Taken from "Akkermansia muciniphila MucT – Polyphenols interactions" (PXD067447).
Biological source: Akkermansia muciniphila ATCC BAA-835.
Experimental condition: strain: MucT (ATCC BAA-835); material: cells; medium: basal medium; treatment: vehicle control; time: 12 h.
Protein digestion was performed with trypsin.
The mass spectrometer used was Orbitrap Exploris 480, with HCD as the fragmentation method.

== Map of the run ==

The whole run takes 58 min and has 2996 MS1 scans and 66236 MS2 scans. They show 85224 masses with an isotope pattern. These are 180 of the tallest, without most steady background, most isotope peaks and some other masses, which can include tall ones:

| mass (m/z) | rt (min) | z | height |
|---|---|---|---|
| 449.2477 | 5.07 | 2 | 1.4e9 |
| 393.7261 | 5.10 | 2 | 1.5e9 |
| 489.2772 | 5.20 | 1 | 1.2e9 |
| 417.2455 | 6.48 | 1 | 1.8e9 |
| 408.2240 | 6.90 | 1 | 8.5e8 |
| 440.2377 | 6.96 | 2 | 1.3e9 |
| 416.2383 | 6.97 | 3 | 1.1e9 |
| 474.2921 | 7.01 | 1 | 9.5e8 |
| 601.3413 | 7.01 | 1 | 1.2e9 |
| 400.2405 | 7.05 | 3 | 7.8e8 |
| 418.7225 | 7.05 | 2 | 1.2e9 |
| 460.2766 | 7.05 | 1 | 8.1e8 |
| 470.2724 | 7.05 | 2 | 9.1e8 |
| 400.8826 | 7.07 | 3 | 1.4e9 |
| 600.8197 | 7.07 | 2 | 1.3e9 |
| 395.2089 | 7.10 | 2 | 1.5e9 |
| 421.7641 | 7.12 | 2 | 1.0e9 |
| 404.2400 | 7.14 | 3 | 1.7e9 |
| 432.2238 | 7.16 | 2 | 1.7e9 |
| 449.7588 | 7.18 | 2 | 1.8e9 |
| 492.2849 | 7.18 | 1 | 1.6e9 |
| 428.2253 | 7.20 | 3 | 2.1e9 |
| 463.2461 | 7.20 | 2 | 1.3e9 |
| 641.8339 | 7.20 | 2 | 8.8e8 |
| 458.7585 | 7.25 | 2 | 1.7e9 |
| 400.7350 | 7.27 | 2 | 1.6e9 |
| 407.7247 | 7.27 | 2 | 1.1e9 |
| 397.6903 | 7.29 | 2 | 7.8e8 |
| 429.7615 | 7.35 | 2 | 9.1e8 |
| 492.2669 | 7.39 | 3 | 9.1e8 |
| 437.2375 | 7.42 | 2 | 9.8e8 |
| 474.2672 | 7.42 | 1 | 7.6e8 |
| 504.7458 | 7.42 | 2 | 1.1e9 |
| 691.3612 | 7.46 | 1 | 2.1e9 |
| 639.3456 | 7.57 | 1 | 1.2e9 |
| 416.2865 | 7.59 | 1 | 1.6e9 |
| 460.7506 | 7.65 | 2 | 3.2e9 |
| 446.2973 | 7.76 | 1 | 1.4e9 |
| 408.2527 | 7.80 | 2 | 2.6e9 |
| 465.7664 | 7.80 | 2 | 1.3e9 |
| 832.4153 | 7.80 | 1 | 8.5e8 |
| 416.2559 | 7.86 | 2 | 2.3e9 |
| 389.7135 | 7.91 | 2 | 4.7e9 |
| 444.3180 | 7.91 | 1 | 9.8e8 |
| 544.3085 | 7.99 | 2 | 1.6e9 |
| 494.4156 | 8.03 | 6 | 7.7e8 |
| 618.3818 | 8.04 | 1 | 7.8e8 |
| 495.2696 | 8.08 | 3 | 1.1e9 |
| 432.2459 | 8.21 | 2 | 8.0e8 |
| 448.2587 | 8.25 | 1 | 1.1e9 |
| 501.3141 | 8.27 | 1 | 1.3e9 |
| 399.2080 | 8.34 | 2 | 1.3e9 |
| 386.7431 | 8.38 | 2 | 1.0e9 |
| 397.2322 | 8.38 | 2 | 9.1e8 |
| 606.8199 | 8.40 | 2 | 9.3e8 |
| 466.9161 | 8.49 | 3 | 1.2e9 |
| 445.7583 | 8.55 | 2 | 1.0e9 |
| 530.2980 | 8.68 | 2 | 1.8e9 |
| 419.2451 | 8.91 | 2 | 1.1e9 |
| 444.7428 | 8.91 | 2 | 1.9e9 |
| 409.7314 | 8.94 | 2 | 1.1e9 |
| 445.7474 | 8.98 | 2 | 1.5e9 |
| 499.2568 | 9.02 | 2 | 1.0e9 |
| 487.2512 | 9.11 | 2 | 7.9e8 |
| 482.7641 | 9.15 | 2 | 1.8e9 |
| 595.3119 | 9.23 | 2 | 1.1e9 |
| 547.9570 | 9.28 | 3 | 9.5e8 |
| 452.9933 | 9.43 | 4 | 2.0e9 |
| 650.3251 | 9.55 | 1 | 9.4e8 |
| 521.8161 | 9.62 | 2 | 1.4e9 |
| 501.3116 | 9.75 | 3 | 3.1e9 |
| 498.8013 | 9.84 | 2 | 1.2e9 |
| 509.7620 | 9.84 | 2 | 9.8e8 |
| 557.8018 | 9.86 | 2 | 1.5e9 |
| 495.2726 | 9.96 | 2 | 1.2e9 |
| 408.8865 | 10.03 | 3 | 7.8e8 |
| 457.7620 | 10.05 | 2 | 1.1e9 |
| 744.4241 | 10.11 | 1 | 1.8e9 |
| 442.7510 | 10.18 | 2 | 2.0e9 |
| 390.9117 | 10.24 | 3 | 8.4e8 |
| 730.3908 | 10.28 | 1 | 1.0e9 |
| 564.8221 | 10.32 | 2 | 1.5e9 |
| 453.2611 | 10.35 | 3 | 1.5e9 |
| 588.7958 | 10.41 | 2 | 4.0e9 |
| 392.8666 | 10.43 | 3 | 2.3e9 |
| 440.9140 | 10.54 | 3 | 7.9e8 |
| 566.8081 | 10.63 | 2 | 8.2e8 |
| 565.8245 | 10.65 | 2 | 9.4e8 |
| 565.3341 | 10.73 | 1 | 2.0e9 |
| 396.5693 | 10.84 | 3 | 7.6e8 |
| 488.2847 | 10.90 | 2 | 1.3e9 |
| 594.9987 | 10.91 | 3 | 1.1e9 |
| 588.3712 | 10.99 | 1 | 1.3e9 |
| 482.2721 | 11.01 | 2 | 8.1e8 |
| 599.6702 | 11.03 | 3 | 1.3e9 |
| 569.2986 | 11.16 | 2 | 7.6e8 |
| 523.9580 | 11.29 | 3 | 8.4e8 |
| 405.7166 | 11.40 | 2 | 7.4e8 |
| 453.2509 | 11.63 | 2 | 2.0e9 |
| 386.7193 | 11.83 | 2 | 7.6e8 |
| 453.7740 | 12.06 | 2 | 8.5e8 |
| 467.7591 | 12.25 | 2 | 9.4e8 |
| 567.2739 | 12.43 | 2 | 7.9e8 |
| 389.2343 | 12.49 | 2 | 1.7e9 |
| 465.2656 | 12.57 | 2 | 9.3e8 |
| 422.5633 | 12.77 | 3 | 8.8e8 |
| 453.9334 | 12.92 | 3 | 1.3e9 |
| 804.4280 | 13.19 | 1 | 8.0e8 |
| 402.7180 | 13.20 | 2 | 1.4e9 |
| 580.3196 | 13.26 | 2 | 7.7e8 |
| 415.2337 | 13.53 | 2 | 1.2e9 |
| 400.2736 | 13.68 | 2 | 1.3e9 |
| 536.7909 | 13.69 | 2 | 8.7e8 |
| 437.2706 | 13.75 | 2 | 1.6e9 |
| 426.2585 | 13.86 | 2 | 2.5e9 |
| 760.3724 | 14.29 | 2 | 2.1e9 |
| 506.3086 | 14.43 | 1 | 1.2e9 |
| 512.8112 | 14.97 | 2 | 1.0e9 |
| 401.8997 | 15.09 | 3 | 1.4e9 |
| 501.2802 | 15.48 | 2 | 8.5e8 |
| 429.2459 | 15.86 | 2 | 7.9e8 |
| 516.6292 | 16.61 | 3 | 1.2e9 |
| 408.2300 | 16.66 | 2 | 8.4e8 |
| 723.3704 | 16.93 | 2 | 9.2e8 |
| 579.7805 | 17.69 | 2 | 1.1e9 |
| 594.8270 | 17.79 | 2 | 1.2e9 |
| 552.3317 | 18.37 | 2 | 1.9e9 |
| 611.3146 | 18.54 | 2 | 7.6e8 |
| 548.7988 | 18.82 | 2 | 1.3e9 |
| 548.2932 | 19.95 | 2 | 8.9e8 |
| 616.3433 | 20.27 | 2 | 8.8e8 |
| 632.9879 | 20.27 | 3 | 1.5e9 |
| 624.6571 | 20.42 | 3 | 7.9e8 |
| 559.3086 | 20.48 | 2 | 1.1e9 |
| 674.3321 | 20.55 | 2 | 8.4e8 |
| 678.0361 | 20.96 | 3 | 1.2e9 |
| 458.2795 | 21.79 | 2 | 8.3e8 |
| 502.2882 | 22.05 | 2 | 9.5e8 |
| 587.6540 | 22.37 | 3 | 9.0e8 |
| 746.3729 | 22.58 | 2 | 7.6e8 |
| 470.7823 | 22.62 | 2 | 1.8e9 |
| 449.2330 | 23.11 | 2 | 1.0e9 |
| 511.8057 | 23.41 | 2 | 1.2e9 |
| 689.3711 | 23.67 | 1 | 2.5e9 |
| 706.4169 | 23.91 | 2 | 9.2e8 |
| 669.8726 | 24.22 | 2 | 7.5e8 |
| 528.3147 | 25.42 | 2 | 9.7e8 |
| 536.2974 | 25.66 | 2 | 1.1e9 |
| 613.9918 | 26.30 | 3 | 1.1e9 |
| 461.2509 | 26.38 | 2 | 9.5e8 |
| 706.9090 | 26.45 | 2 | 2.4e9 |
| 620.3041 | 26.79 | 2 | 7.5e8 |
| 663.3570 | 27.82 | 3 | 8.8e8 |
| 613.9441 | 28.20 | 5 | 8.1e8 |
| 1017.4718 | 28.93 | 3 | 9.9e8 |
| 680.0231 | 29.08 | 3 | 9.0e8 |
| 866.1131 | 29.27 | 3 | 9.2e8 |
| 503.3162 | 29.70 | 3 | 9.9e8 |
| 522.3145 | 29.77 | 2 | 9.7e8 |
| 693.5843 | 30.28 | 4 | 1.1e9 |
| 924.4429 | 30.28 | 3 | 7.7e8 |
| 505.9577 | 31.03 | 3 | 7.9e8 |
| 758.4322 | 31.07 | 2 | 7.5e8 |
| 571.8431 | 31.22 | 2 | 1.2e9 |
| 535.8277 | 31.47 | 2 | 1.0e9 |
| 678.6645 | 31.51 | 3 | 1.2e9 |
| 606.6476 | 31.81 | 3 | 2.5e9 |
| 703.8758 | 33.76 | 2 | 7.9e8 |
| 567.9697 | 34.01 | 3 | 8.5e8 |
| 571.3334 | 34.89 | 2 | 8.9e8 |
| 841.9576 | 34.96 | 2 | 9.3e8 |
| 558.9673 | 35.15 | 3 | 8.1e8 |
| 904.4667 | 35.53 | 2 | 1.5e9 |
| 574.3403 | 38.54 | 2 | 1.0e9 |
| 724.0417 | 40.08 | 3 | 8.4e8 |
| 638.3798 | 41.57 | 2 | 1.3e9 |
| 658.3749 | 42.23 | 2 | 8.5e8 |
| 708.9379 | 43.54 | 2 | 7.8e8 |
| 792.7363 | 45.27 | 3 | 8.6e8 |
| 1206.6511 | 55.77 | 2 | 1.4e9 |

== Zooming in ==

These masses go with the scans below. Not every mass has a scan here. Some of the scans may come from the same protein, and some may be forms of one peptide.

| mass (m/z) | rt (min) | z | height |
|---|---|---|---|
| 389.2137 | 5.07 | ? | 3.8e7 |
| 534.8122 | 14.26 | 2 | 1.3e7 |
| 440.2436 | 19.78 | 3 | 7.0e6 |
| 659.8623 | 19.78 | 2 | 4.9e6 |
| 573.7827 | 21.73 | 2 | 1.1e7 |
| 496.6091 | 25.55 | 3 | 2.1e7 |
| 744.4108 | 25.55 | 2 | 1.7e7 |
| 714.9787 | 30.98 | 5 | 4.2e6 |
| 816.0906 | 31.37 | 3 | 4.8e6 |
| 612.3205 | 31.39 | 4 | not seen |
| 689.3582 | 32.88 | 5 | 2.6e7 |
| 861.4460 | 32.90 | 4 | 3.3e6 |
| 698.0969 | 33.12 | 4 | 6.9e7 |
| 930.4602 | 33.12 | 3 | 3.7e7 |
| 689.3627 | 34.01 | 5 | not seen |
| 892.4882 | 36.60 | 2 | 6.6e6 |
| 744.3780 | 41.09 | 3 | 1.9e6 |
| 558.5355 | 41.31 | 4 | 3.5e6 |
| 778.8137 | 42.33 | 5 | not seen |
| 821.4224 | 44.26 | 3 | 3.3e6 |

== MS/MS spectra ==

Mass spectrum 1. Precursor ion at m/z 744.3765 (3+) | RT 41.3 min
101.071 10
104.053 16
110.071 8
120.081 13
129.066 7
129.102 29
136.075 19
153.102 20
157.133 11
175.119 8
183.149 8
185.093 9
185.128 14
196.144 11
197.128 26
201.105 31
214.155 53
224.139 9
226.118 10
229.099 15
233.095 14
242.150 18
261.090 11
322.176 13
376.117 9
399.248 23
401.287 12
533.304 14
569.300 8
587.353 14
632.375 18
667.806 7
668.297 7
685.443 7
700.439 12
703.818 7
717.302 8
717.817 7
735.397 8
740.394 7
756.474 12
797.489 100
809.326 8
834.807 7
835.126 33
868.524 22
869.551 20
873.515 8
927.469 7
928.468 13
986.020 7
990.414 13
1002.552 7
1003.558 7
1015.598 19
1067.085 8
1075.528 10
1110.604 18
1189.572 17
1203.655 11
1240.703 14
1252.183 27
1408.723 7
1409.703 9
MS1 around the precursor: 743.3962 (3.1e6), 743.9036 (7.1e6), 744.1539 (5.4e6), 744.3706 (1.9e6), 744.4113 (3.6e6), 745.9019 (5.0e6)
Explained peaks: 101.071: imm(Q), 104.053: imm(M), 110.071: imm(H), 120.081: imm(F), 136.075: imm(Y), 175.119: y1+, 233.095: a2+, 261.090: b2+, 376.117: b3+, 399.248: y7++, 401.287: y3+, 587.353: y5+, 700.439: y6+, 797.489: y7+, 868.524: y8+, 990.414: b7+, 1015.598: y9+, 1240.703: y11+
Top candidate: MEDWKHYPQFAPLADLIR at M+1 (98%)

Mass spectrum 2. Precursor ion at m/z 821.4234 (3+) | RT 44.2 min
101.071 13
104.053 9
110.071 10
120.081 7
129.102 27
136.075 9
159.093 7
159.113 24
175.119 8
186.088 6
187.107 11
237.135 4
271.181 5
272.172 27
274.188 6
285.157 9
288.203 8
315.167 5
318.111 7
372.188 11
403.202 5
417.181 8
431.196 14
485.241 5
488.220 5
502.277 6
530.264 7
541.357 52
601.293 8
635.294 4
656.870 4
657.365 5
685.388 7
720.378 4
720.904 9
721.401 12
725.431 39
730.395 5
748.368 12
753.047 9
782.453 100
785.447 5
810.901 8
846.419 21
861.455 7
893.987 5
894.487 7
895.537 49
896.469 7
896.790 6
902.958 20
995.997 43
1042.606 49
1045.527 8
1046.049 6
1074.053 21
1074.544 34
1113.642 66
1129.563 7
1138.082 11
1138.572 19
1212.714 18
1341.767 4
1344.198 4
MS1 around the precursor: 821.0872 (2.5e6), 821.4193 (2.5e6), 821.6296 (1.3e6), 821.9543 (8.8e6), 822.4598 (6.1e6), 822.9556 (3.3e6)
Explained peaks: 101.071: imm(Q), 136.075: imm(Y), 159.093: imm(W), 159.113: a2+, 175.119: y1+, 187.107: b2+, 271.181: y4++, 285.157: internal VQG, 288.203: y2+, 315.167: b3+, 372.188: b4+, 541.357: y4+, 810.901: y13++, 846.419: y14++, 894.487: b9-H2O+, 896.469: y7-H2O+, 902.958: y15++, 995.997: y16++, 1045.527: y17++, 1074.053: y18++, 1129.563: y19-NH3++, 1138.082: y19++
Top candidate: SVQGVWLAAYLEETEEDPRIR at M+1 (99%)

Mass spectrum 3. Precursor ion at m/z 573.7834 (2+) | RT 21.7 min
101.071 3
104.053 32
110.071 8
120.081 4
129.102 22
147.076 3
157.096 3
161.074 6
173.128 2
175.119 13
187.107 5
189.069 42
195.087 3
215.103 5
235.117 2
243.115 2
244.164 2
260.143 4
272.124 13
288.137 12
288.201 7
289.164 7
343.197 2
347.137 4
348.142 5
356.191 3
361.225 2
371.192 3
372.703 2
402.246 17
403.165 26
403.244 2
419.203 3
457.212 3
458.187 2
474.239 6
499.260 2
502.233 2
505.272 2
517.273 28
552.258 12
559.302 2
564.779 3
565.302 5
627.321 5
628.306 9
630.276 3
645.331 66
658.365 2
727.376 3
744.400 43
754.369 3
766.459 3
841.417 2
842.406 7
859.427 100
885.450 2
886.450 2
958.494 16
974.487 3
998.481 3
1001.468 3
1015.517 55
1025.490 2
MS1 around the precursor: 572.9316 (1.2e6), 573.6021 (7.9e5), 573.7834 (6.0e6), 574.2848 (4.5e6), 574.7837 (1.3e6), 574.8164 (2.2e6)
Explained peaks: 101.071: imm(Q), 104.053: imm(M), 129.102: internal GV-CO, 157.096: internal GV, 161.074: a2+, 175.119: y1+, 187.107: internal VD-CO, 189.069: b2+, 215.103: internal VD, 260.143: a3+, 272.124: internal GVD, 288.137: b3+, 289.164: y2+, 371.192: internal GVDV, 372.703: y6++, 402.246: y3+, 403.165: b4+, 458.187: internal DVQD, 474.239: a5+, 499.260: y4-H2O+, 502.233: b5+, 517.273: y4+, 564.779: prec-H2O++, 627.321: y5-H2O+, 628.306: y5-NH3+, 645.331: y5+, 727.376: y6-NH3+, 744.400: y6+, 841.417: y7-H2O+, 842.406: y7-NH3+, 859.427: y7+, 958.494: y8+, 998.481: y9-NH3+, 1015.517: y9+
Top candidate: MGVDVQDINR (99%)

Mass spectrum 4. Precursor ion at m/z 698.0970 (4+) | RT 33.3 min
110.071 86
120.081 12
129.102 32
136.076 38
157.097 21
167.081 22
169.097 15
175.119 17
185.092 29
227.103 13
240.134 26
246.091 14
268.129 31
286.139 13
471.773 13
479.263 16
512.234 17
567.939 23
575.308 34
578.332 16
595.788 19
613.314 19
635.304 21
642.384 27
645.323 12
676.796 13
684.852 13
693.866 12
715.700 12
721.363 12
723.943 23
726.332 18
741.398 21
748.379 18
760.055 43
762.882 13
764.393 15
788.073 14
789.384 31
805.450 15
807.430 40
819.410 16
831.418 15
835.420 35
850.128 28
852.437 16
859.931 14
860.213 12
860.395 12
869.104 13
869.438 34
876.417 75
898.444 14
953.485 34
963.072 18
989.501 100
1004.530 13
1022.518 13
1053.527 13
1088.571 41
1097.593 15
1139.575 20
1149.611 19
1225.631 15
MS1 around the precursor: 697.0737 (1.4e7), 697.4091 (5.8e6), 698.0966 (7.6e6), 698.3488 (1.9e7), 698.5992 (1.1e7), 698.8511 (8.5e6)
Explained peaks: 110.071: imm(H), 136.076: imm(Y), 157.097: a2+, 167.081: b2-H2O+, 175.119: y1+, 185.092: b2+, 227.103: internal PE, 268.129: b3-H2O+, 286.139: b3+, 512.234: b5+, 567.939: b14+++, 613.314: y11++, 676.796: b11++, 726.332: b12++, 760.055: y19+++, 789.384: y7+, 835.420: y21+++, 869.104: y22+++, 869.438: y22+++ iso1, 876.417: y8+, 989.501: y9+, 1022.518: y17++, 1088.571: y10+, 1139.575: y19++, 1225.631: y11+
Top candidate: PSTPEPHEQWYVLHVLSGQENSVR (99%)

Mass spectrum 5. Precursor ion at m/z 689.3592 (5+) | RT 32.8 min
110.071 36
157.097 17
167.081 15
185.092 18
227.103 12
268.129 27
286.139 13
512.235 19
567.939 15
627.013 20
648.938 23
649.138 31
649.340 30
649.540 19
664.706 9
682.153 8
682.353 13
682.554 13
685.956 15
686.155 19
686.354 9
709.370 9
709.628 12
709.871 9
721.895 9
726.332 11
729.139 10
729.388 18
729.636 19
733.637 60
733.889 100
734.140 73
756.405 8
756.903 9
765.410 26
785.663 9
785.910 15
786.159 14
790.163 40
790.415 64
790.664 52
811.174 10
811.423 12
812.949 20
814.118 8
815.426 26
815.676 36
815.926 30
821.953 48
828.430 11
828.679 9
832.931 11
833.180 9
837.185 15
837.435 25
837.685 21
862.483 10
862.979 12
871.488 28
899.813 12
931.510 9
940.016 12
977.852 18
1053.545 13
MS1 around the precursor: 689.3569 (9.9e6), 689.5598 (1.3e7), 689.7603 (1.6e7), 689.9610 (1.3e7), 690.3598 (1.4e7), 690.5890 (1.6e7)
Compared with scan 4, this peptide measures about 653.40 Da heavier. Shared peaks include scan 4's b2+, b3+, b5+, b12++ and b14+++. Moved by the same mass, divided by the ion's charge: scan 4's y11++ to 940.016 (y16++ here), y19+++ to 977.852 (y24+++ here).
Explained peaks: 110.071: imm(H), 157.097: a2+, 167.081: b2-H2O+, 185.092: b2+, 268.129: b3-H2O+, 286.139: b3+, 512.235: b5+, 567.939: b14+++, 627.013: y16+++, 664.706: y17+++, 685.956: prec-NH3^5, 686.155: prec-NH3^5 iso1, 686.354: prec-NH3^5 iso2, 721.895: y12++, 726.332: b12++, 756.405: y13-H2O++, 756.903: y13-NH3++, 765.410: y13++, 812.949: y14-H2O++, 814.118: y20+++, 821.953: y14++, 862.483: y15-H2O++, 862.979: y15-NH3++, 871.488: y15++, 899.813: y22+++, 931.510: y16-NH3++, 940.016: y16++, 977.852: y24+++
Top candidate: PSTPEPHEQWYVLHVLSGQENSVRDRIIR (90%)

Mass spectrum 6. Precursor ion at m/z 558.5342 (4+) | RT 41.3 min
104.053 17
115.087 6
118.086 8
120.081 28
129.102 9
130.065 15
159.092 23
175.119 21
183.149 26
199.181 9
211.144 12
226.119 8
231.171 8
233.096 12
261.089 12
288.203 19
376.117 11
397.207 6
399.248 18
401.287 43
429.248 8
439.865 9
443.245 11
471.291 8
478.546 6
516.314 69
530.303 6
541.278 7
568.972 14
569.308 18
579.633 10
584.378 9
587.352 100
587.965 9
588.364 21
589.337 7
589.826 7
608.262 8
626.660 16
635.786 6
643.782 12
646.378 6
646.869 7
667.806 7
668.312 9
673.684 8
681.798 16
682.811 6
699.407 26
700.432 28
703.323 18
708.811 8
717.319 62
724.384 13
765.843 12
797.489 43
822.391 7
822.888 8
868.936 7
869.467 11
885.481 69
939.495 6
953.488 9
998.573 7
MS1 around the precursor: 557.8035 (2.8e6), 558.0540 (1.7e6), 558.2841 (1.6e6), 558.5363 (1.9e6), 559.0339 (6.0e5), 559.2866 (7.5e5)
Explained peaks: 104.053: imm(M), 120.081: imm(F), 159.092: imm(W), 175.119: y1+, 183.149: internal PL-CO, 211.144: internal PL, 226.119: internal PQ, 233.096: a2+, 261.089: b2+, 288.203: y2+, 376.117: b3+, 397.207: internal PLAD, 399.248: y7++, 401.287: y3+, 429.248: internal FAPL, 478.546: b11+++, 516.314: y4+, 541.278: internal PQFAP, 587.352: y5+, 608.262: b9++, 681.798: b10++, 700.432: y6+, 708.811: b11-NH3++, 717.319: b11++, 765.843: b12++, 797.489: y7+, 822.391: b13++, 822.888: b13++ iso1, 998.573: y9-NH3+
Top candidate: MEDWKHYPQFAPLADLIR at M+1 (99%)

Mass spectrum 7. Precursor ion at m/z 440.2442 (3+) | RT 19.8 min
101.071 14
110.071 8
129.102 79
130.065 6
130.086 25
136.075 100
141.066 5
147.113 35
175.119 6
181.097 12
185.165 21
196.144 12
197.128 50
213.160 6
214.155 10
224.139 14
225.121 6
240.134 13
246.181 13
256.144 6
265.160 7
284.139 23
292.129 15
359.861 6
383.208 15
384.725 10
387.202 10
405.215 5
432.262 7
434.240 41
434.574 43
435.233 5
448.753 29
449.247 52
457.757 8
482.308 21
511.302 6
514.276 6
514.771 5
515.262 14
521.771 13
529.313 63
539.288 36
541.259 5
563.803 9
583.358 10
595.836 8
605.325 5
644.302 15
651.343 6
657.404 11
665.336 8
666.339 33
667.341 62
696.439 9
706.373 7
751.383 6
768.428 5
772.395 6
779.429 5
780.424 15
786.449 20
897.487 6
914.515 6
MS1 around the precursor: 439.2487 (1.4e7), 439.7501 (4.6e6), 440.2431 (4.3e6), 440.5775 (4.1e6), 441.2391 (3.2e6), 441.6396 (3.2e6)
Explained peaks: 101.071: a1+, 129.102: y1-H2O+, 130.086: y1-NH3+, 136.075: imm(Y), 147.113: y1+, 214.155: a2+, 224.139: b2-H2O+, 225.121: b2-NH3+, 246.181: y2+, 256.144: internal PW-CO, 265.160: y4++, 284.139: internal PW, 292.129: internal YQ, 359.861: y8+++, 383.208: internal PWV, 384.725: y6-H2O++, 387.202: b3-H2O+, 405.215: b3+, 432.262: y3+, 434.240: prec-H2O+++, 434.574: prec-H2O+++ iso1, 435.233: b7-H2O++, 448.753: y7-H2O++, 449.247: y7-NH3++, 457.757: y7++, 511.302: y4-H2O+, 515.262: b4-H2O+, 529.313: y4+, 539.288: y8++, 595.836: y9++, 644.302: b5-H2O+, 657.404: y5+, 772.395: b6-H2O+, 786.449: y6+, 897.487: y7-NH3+, 914.515: y7+
Top candidate: QLYQEKPWVK (99%)

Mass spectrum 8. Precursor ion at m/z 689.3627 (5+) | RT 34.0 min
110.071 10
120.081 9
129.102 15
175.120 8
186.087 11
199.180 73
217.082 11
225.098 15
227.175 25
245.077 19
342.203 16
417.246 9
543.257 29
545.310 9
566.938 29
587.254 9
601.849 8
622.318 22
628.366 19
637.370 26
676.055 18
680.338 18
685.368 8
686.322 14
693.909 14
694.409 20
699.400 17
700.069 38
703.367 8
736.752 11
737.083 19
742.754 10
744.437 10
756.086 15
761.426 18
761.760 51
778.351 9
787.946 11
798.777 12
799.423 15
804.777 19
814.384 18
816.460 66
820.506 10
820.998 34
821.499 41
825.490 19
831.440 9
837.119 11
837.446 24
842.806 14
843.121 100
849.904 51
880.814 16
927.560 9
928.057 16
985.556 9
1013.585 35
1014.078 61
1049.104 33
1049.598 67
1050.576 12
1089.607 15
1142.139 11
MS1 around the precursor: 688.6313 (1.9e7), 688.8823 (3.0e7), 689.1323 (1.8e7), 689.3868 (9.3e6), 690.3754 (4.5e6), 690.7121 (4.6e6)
Explained peaks: 110.071: imm(H), 120.081: imm(F), 129.102: y1-H2O+, 225.098: b2+, 543.257: b16+++, 545.310: y10++, 566.938: b17+++, 587.254: b6+, 601.849: y11++, 622.318: b12++, 628.366: y12-H2O++, 637.370: y12++, 686.322: b7+, 693.909: y13++, 694.409: y13++ iso1, 744.437: y14++, 787.946: y15++, 799.423: b8+, 814.384: b16++, 816.460: y16++, 849.904: b17++, 985.556: y20-H2O++, 1089.607: y10+
Top candidate: SHGSFAVIAHVHPDGDAIGSTLALGEALKQMGKK (90%)

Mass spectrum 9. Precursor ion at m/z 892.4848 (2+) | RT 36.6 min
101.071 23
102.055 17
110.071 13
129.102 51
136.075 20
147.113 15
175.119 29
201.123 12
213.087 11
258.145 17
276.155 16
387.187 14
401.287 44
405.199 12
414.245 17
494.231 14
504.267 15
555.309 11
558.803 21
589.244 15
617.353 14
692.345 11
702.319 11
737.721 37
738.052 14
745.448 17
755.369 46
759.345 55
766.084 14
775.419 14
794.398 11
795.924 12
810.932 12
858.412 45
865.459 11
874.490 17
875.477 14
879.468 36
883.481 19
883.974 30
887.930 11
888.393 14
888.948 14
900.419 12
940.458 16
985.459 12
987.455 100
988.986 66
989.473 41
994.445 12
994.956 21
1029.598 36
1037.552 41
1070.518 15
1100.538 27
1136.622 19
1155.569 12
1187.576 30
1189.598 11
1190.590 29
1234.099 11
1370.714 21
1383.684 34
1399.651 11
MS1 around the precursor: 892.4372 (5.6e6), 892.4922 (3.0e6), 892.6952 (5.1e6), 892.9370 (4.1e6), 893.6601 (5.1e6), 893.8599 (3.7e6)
Explained peaks: 102.055: imm(E), 175.119: y1+, 258.145: b3+, 401.287: y3+, 414.245: b4+, 692.345: b13++, 755.369: b7+, 883.481: prec-H2O++, 883.974: prec-NH3++, 985.459: b9+, 1029.598: y9+, 1155.569: b11+, 1370.714: y12+, 1383.684: b13+
Top candidate: IGSRPEDTEGLIDLLR (90%)
Probable second peptide in the scan: ARCEELGVEISPDMKDVDVSQQVYEKLVEEK (4+, m/z 892.19): 147.113: y1+, 276.155: y2+, 405.199: y3+, 504.267: y4+, 589.244: b5+, 617.353: y5+, 745.448: y6+, 759.345: b7+, 858.412: b8+, 874.490: y7+, 987.455: b9+, 1037.552: y8+, 1100.538: b10+, 1136.622: y9+, 1187.576: b11+, 1399.651: b13+

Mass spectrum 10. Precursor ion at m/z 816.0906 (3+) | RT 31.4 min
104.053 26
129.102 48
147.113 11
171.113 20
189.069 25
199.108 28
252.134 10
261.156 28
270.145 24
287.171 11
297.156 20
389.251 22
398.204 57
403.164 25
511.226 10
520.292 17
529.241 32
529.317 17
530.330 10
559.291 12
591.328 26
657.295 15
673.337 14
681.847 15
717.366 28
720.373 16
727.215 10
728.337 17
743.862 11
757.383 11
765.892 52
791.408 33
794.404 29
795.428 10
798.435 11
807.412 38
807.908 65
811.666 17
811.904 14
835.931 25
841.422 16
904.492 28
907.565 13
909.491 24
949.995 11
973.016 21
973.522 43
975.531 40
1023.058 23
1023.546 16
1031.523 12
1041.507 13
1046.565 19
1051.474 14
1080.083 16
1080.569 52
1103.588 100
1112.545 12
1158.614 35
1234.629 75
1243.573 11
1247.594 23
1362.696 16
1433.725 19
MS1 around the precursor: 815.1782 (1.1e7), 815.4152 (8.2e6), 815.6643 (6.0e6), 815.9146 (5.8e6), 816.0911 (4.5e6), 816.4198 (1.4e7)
Explained peaks: 104.053: imm(M), 129.102: y1-H2O+, 147.113: y1+, 189.069: b2+, 403.164: b4+, 529.317: y4+, 973.016: y15++, 973.522: y15++ iso1
Top candidate: MGVDVQDINRQLYQEKPWVK (90%)
Probable second peptide in the scan: TPAQMGAALAEAMKNK (2+, m/z 816.42): 199.108: b2+, 261.156: y2+, 270.145: b3+, 389.251: y3+, 398.204: b4+, 520.292: y4+, 529.241: b5+, 591.328: y5+, 720.373: y6+, 728.337: b8+, 791.408: y7+, 841.422: b9+, 904.492: y8+, 975.531: y9+, 1041.507: b11+, 1046.565: y10+, 1103.588: y11+, 1112.545: b12+, 1234.629: y12+, 1243.573: b13+, 1362.696: y13+, 1433.725: y14+

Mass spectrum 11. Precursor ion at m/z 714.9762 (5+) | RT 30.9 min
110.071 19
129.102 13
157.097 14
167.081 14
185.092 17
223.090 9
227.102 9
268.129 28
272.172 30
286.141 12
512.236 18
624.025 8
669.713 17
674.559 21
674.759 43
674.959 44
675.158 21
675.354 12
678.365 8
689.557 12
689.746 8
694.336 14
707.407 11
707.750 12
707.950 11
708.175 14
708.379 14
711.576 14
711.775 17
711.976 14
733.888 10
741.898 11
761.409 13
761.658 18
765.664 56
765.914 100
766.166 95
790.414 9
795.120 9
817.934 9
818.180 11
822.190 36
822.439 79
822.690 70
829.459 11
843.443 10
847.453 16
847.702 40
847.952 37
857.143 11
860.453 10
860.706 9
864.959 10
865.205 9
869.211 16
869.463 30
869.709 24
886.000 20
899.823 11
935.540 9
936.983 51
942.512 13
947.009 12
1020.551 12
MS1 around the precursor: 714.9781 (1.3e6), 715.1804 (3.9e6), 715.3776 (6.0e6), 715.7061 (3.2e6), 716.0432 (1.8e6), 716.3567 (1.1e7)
Against scan 5, the neutral mass is about 128.08 Da heavier. Shared peaks include that scan's b2+, b3+ and b5+. Moved by the same mass, divided by the ion's charge: that scan's y13++ to 829.459 (y14++ here), y14++ to 886.000 (y15++ here), y15++ to 935.540 (y16++ here), y16+++ to 669.713 (y17+++ here), y17+++ to 707.407 (y18+++ here).
Explained peaks: 110.071: imm(H), 129.102: y1-H2O+, 157.097: a2+, 167.081: b2-H2O+, 185.092: b2+, 268.129: b3-H2O+, 286.141: b3+, 512.236: b5+, 624.025: y16+++, 669.713: y17+++, 707.407: y18+++, 711.576: prec-NH3^5, 711.775: prec-NH3^5 iso1, 711.976: prec-NH3^5 iso2, 829.459: y14++, 886.000: y15++, 935.540: y16++, 942.512: y23+++, 1020.551: y25+++
Top candidate: PSTPEPHEQWYVLHVLSGQENSVRDRIIRK (90%)

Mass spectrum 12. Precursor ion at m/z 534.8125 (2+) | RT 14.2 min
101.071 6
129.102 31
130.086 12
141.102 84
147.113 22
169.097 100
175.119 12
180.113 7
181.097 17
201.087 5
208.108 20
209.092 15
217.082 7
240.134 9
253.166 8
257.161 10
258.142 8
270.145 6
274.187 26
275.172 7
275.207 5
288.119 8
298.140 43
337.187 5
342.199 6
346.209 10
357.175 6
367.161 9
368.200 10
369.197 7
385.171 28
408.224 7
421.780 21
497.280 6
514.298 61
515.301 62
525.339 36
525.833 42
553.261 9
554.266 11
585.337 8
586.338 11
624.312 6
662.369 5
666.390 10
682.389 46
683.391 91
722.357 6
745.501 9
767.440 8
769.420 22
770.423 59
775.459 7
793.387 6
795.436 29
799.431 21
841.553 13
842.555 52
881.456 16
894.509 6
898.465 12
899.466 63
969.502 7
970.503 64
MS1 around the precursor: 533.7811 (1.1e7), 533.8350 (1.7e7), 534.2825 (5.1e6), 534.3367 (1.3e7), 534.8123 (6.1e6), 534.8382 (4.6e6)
Explained peaks: 175.119: y1+, 253.166: b2-NH3+, 257.161: y2-NH3+, 274.187: y2+, 666.390: b6+, 767.440: a7+, 795.436: b7+, 799.431: y7+, 894.509: b8+
Top candidate: IRGPIEEVR (90%)

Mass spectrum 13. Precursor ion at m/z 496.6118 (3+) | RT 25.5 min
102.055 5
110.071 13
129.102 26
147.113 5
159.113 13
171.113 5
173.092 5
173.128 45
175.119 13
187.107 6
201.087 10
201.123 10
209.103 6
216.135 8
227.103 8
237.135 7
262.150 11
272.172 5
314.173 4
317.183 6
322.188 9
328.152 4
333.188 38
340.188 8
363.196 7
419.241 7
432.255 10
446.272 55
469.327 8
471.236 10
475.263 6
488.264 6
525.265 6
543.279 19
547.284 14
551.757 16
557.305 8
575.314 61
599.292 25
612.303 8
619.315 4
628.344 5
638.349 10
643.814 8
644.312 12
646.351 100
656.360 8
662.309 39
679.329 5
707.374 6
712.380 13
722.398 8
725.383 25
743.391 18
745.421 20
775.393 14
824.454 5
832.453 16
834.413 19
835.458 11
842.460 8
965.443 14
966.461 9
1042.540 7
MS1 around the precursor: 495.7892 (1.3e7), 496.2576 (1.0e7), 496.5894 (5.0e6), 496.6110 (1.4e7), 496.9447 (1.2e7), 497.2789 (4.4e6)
Explained peaks: 102.055: imm(E), 159.113: internal SV-CO, 171.113: internal VA, 173.092: internal AE-CO, 173.128: internal IS-CO, 175.119: y1+, 187.107: internal SV, 201.087: internal AE, 201.123: internal IS, 216.135: b2+, 227.103: internal PE, 262.150: y2+, 314.173: internal AEL, 317.183: b3+, 328.152: internal TPE, 333.188: y3+, 340.188: internal PEI, 363.196: b7-H2O++, 446.272: y4+, 525.265: b5-H2O+, 543.279: b5+, 557.305: y5-H2O+, 575.314: y5+, 628.344: y6-H2O+, 638.349: b6-H2O+, 646.351: y6+, 656.360: b6+, 725.383: b7-H2O+, 743.391: b7+, 745.421: y7+, 824.454: b8-H2O+, 832.453: y8+, 842.460: b8+, 1042.540: b10+
Top candidate: SKTPEISVAELASR (90%)
Probable second peptide in the scan: HVYAQIIDDTVGR (3+, m/z 496.26): 237.135: b2+, 432.255: y4+, 471.236: b4+, 547.284: y5+, 599.292: b5+, 662.309: y6+, 712.380: b6+, 775.393: y7+

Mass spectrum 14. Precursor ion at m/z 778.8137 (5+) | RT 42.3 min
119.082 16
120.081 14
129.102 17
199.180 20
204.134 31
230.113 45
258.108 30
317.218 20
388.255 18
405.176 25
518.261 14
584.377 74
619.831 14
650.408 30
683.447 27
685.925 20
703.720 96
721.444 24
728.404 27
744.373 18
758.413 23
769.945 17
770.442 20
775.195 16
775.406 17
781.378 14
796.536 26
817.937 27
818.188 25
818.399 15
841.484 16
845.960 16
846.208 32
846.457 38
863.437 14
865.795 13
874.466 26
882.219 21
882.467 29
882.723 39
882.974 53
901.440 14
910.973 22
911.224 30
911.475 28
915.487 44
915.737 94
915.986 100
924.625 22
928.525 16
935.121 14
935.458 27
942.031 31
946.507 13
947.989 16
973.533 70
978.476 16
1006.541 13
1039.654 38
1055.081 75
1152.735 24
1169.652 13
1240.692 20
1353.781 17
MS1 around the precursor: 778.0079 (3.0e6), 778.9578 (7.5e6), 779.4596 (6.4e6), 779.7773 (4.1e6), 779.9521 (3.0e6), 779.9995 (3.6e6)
Explained peaks: no ion series assigned
Top candidate: unidentified
Some peaks fit a peptide that may have been co-isolated: DAAFLDKLVPVALGK (2+, m/z 778.96): 204.134: y2+, 258.108: b3+, 317.218: y3+, 388.255: y4+, 405.176: b4+, 518.261: b5+, 584.377: y6+, 683.447: y7+, 874.466: b8+, 924.625: y9+, 973.533: b9+, 1039.654: y10+, 1152.735: y11+, 1169.652: b11+, 1240.692: b12+, 1353.781: b13+

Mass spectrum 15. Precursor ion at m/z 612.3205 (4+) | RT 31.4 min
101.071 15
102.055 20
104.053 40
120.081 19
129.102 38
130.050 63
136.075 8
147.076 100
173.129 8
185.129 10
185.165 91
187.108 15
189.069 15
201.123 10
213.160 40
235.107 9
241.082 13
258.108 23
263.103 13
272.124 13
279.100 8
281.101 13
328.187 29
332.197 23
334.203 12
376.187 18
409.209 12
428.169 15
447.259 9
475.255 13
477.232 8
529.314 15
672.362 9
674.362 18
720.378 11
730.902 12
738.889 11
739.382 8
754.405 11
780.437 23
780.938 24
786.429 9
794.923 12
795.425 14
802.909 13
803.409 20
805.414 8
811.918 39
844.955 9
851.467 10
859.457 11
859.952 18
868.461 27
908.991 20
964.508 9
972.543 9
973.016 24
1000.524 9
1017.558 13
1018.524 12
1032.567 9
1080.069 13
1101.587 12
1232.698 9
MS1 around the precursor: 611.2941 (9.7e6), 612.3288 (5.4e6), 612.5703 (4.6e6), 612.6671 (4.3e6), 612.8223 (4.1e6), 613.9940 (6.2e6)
Same neutral mass as scan 10, in a different charge state and at about the same time. The peaks in common include that scan's b2+, y4+ and y15++.
Explained peaks: 101.071: imm(Q), 102.055: imm(E), 104.053: imm(M), 129.102: y1-H2O+, 136.075: imm(Y), 189.069: b2+, 529.314: y4+, 720.378: y17+++, 786.429: y12-NH3++, 794.923: y12++, 795.425: y12++ iso1, 851.467: y13++, 908.991: y14++, 964.508: y15-NH3++, 973.016: y15++, 1080.069: y17++
Top candidate: MGVDVQDINRQLYQEKPWVK (90%)

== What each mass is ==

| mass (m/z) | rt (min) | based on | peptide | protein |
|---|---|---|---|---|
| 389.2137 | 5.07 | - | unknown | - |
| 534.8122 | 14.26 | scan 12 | IRGPIEEVR | Phosphoesterase RecJ domain protein (B2UQ51) |
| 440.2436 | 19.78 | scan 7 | QLYQEKPWVK | Phosphoesterase RecJ domain protein (B2UQ51) |
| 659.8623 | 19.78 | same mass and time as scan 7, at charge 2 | QLYQEKPWVK | Phosphoesterase RecJ domain protein (B2UQ51) |
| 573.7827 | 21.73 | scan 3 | MGVDVQDINR | Phosphoesterase RecJ domain protein (B2UQ51) |
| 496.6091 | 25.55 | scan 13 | SKTPEISVAELASR | Phosphoesterase RecJ domain protein (B2UQ51) |
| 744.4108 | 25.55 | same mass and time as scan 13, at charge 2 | SKTPEISVAELASR | Phosphoesterase RecJ domain protein (B2UQ51) |
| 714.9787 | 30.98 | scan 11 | PSTPEPHEQWYVLHVLSGQENSVRDRIIRK | nusG |
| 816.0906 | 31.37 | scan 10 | MGVDVQDINRQLYQEKPWVK | Phosphoesterase RecJ domain protein (B2UQ51) |
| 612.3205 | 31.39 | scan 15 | MGVDVQDINRQLYQEKPWVK | Phosphoesterase RecJ domain protein (B2UQ51) |
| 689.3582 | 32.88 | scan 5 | PSTPEPHEQWYVLHVLSGQENSVRDRIIR | nusG |
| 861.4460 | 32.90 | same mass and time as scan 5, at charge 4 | PSTPEPHEQWYVLHVLSGQENSVRDRIIR | nusG |
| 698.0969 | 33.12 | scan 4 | PSTPEPHEQWYVLHVLSGQENSVR | nusG |
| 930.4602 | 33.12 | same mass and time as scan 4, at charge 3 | PSTPEPHEQWYVLHVLSGQENSVR | nusG |
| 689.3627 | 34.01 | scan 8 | SHGSFAVIAHVHPDGDAIGSTLALGEALKQMGKK | Phosphoesterase RecJ domain protein (B2UQ51) |
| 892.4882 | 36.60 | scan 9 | IGSRPEDTEGLIDLLR | Phosphoesterase RecJ domain protein (B2UQ51) |
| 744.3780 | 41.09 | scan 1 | MEDWKHYPQFAPLADLIR at M+1 | Phosphoesterase RecJ domain protein (B2UQ51) |
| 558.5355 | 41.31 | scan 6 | MEDWKHYPQFAPLADLIR at M+1 | Phosphoesterase RecJ domain protein (B2UQ51) |
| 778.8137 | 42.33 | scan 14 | unknown | - |
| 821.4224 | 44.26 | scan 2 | SVQGVWLAAYLEETEEDPRIR at M+1 | Phosphoesterase RecJ domain protein (B2UQ51) |

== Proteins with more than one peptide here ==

- Scans 1, 2, 3, 6, 7, 8, 9, 10, 12, 13 and 15: 9 peptides of Phosphoesterase RecJ domain protein (Amuc_0750, B2UQ51). These scans cover residues 1-52, 190-209, 241-277, 282-295 and 309-317 of its 337 residues.
- Scans 4, 5 and 11: 3 peptides of Transcription termination/antitermination protein NusG (nusG, B2UQY7). These scans cover residues 2-31 of its 189 residues.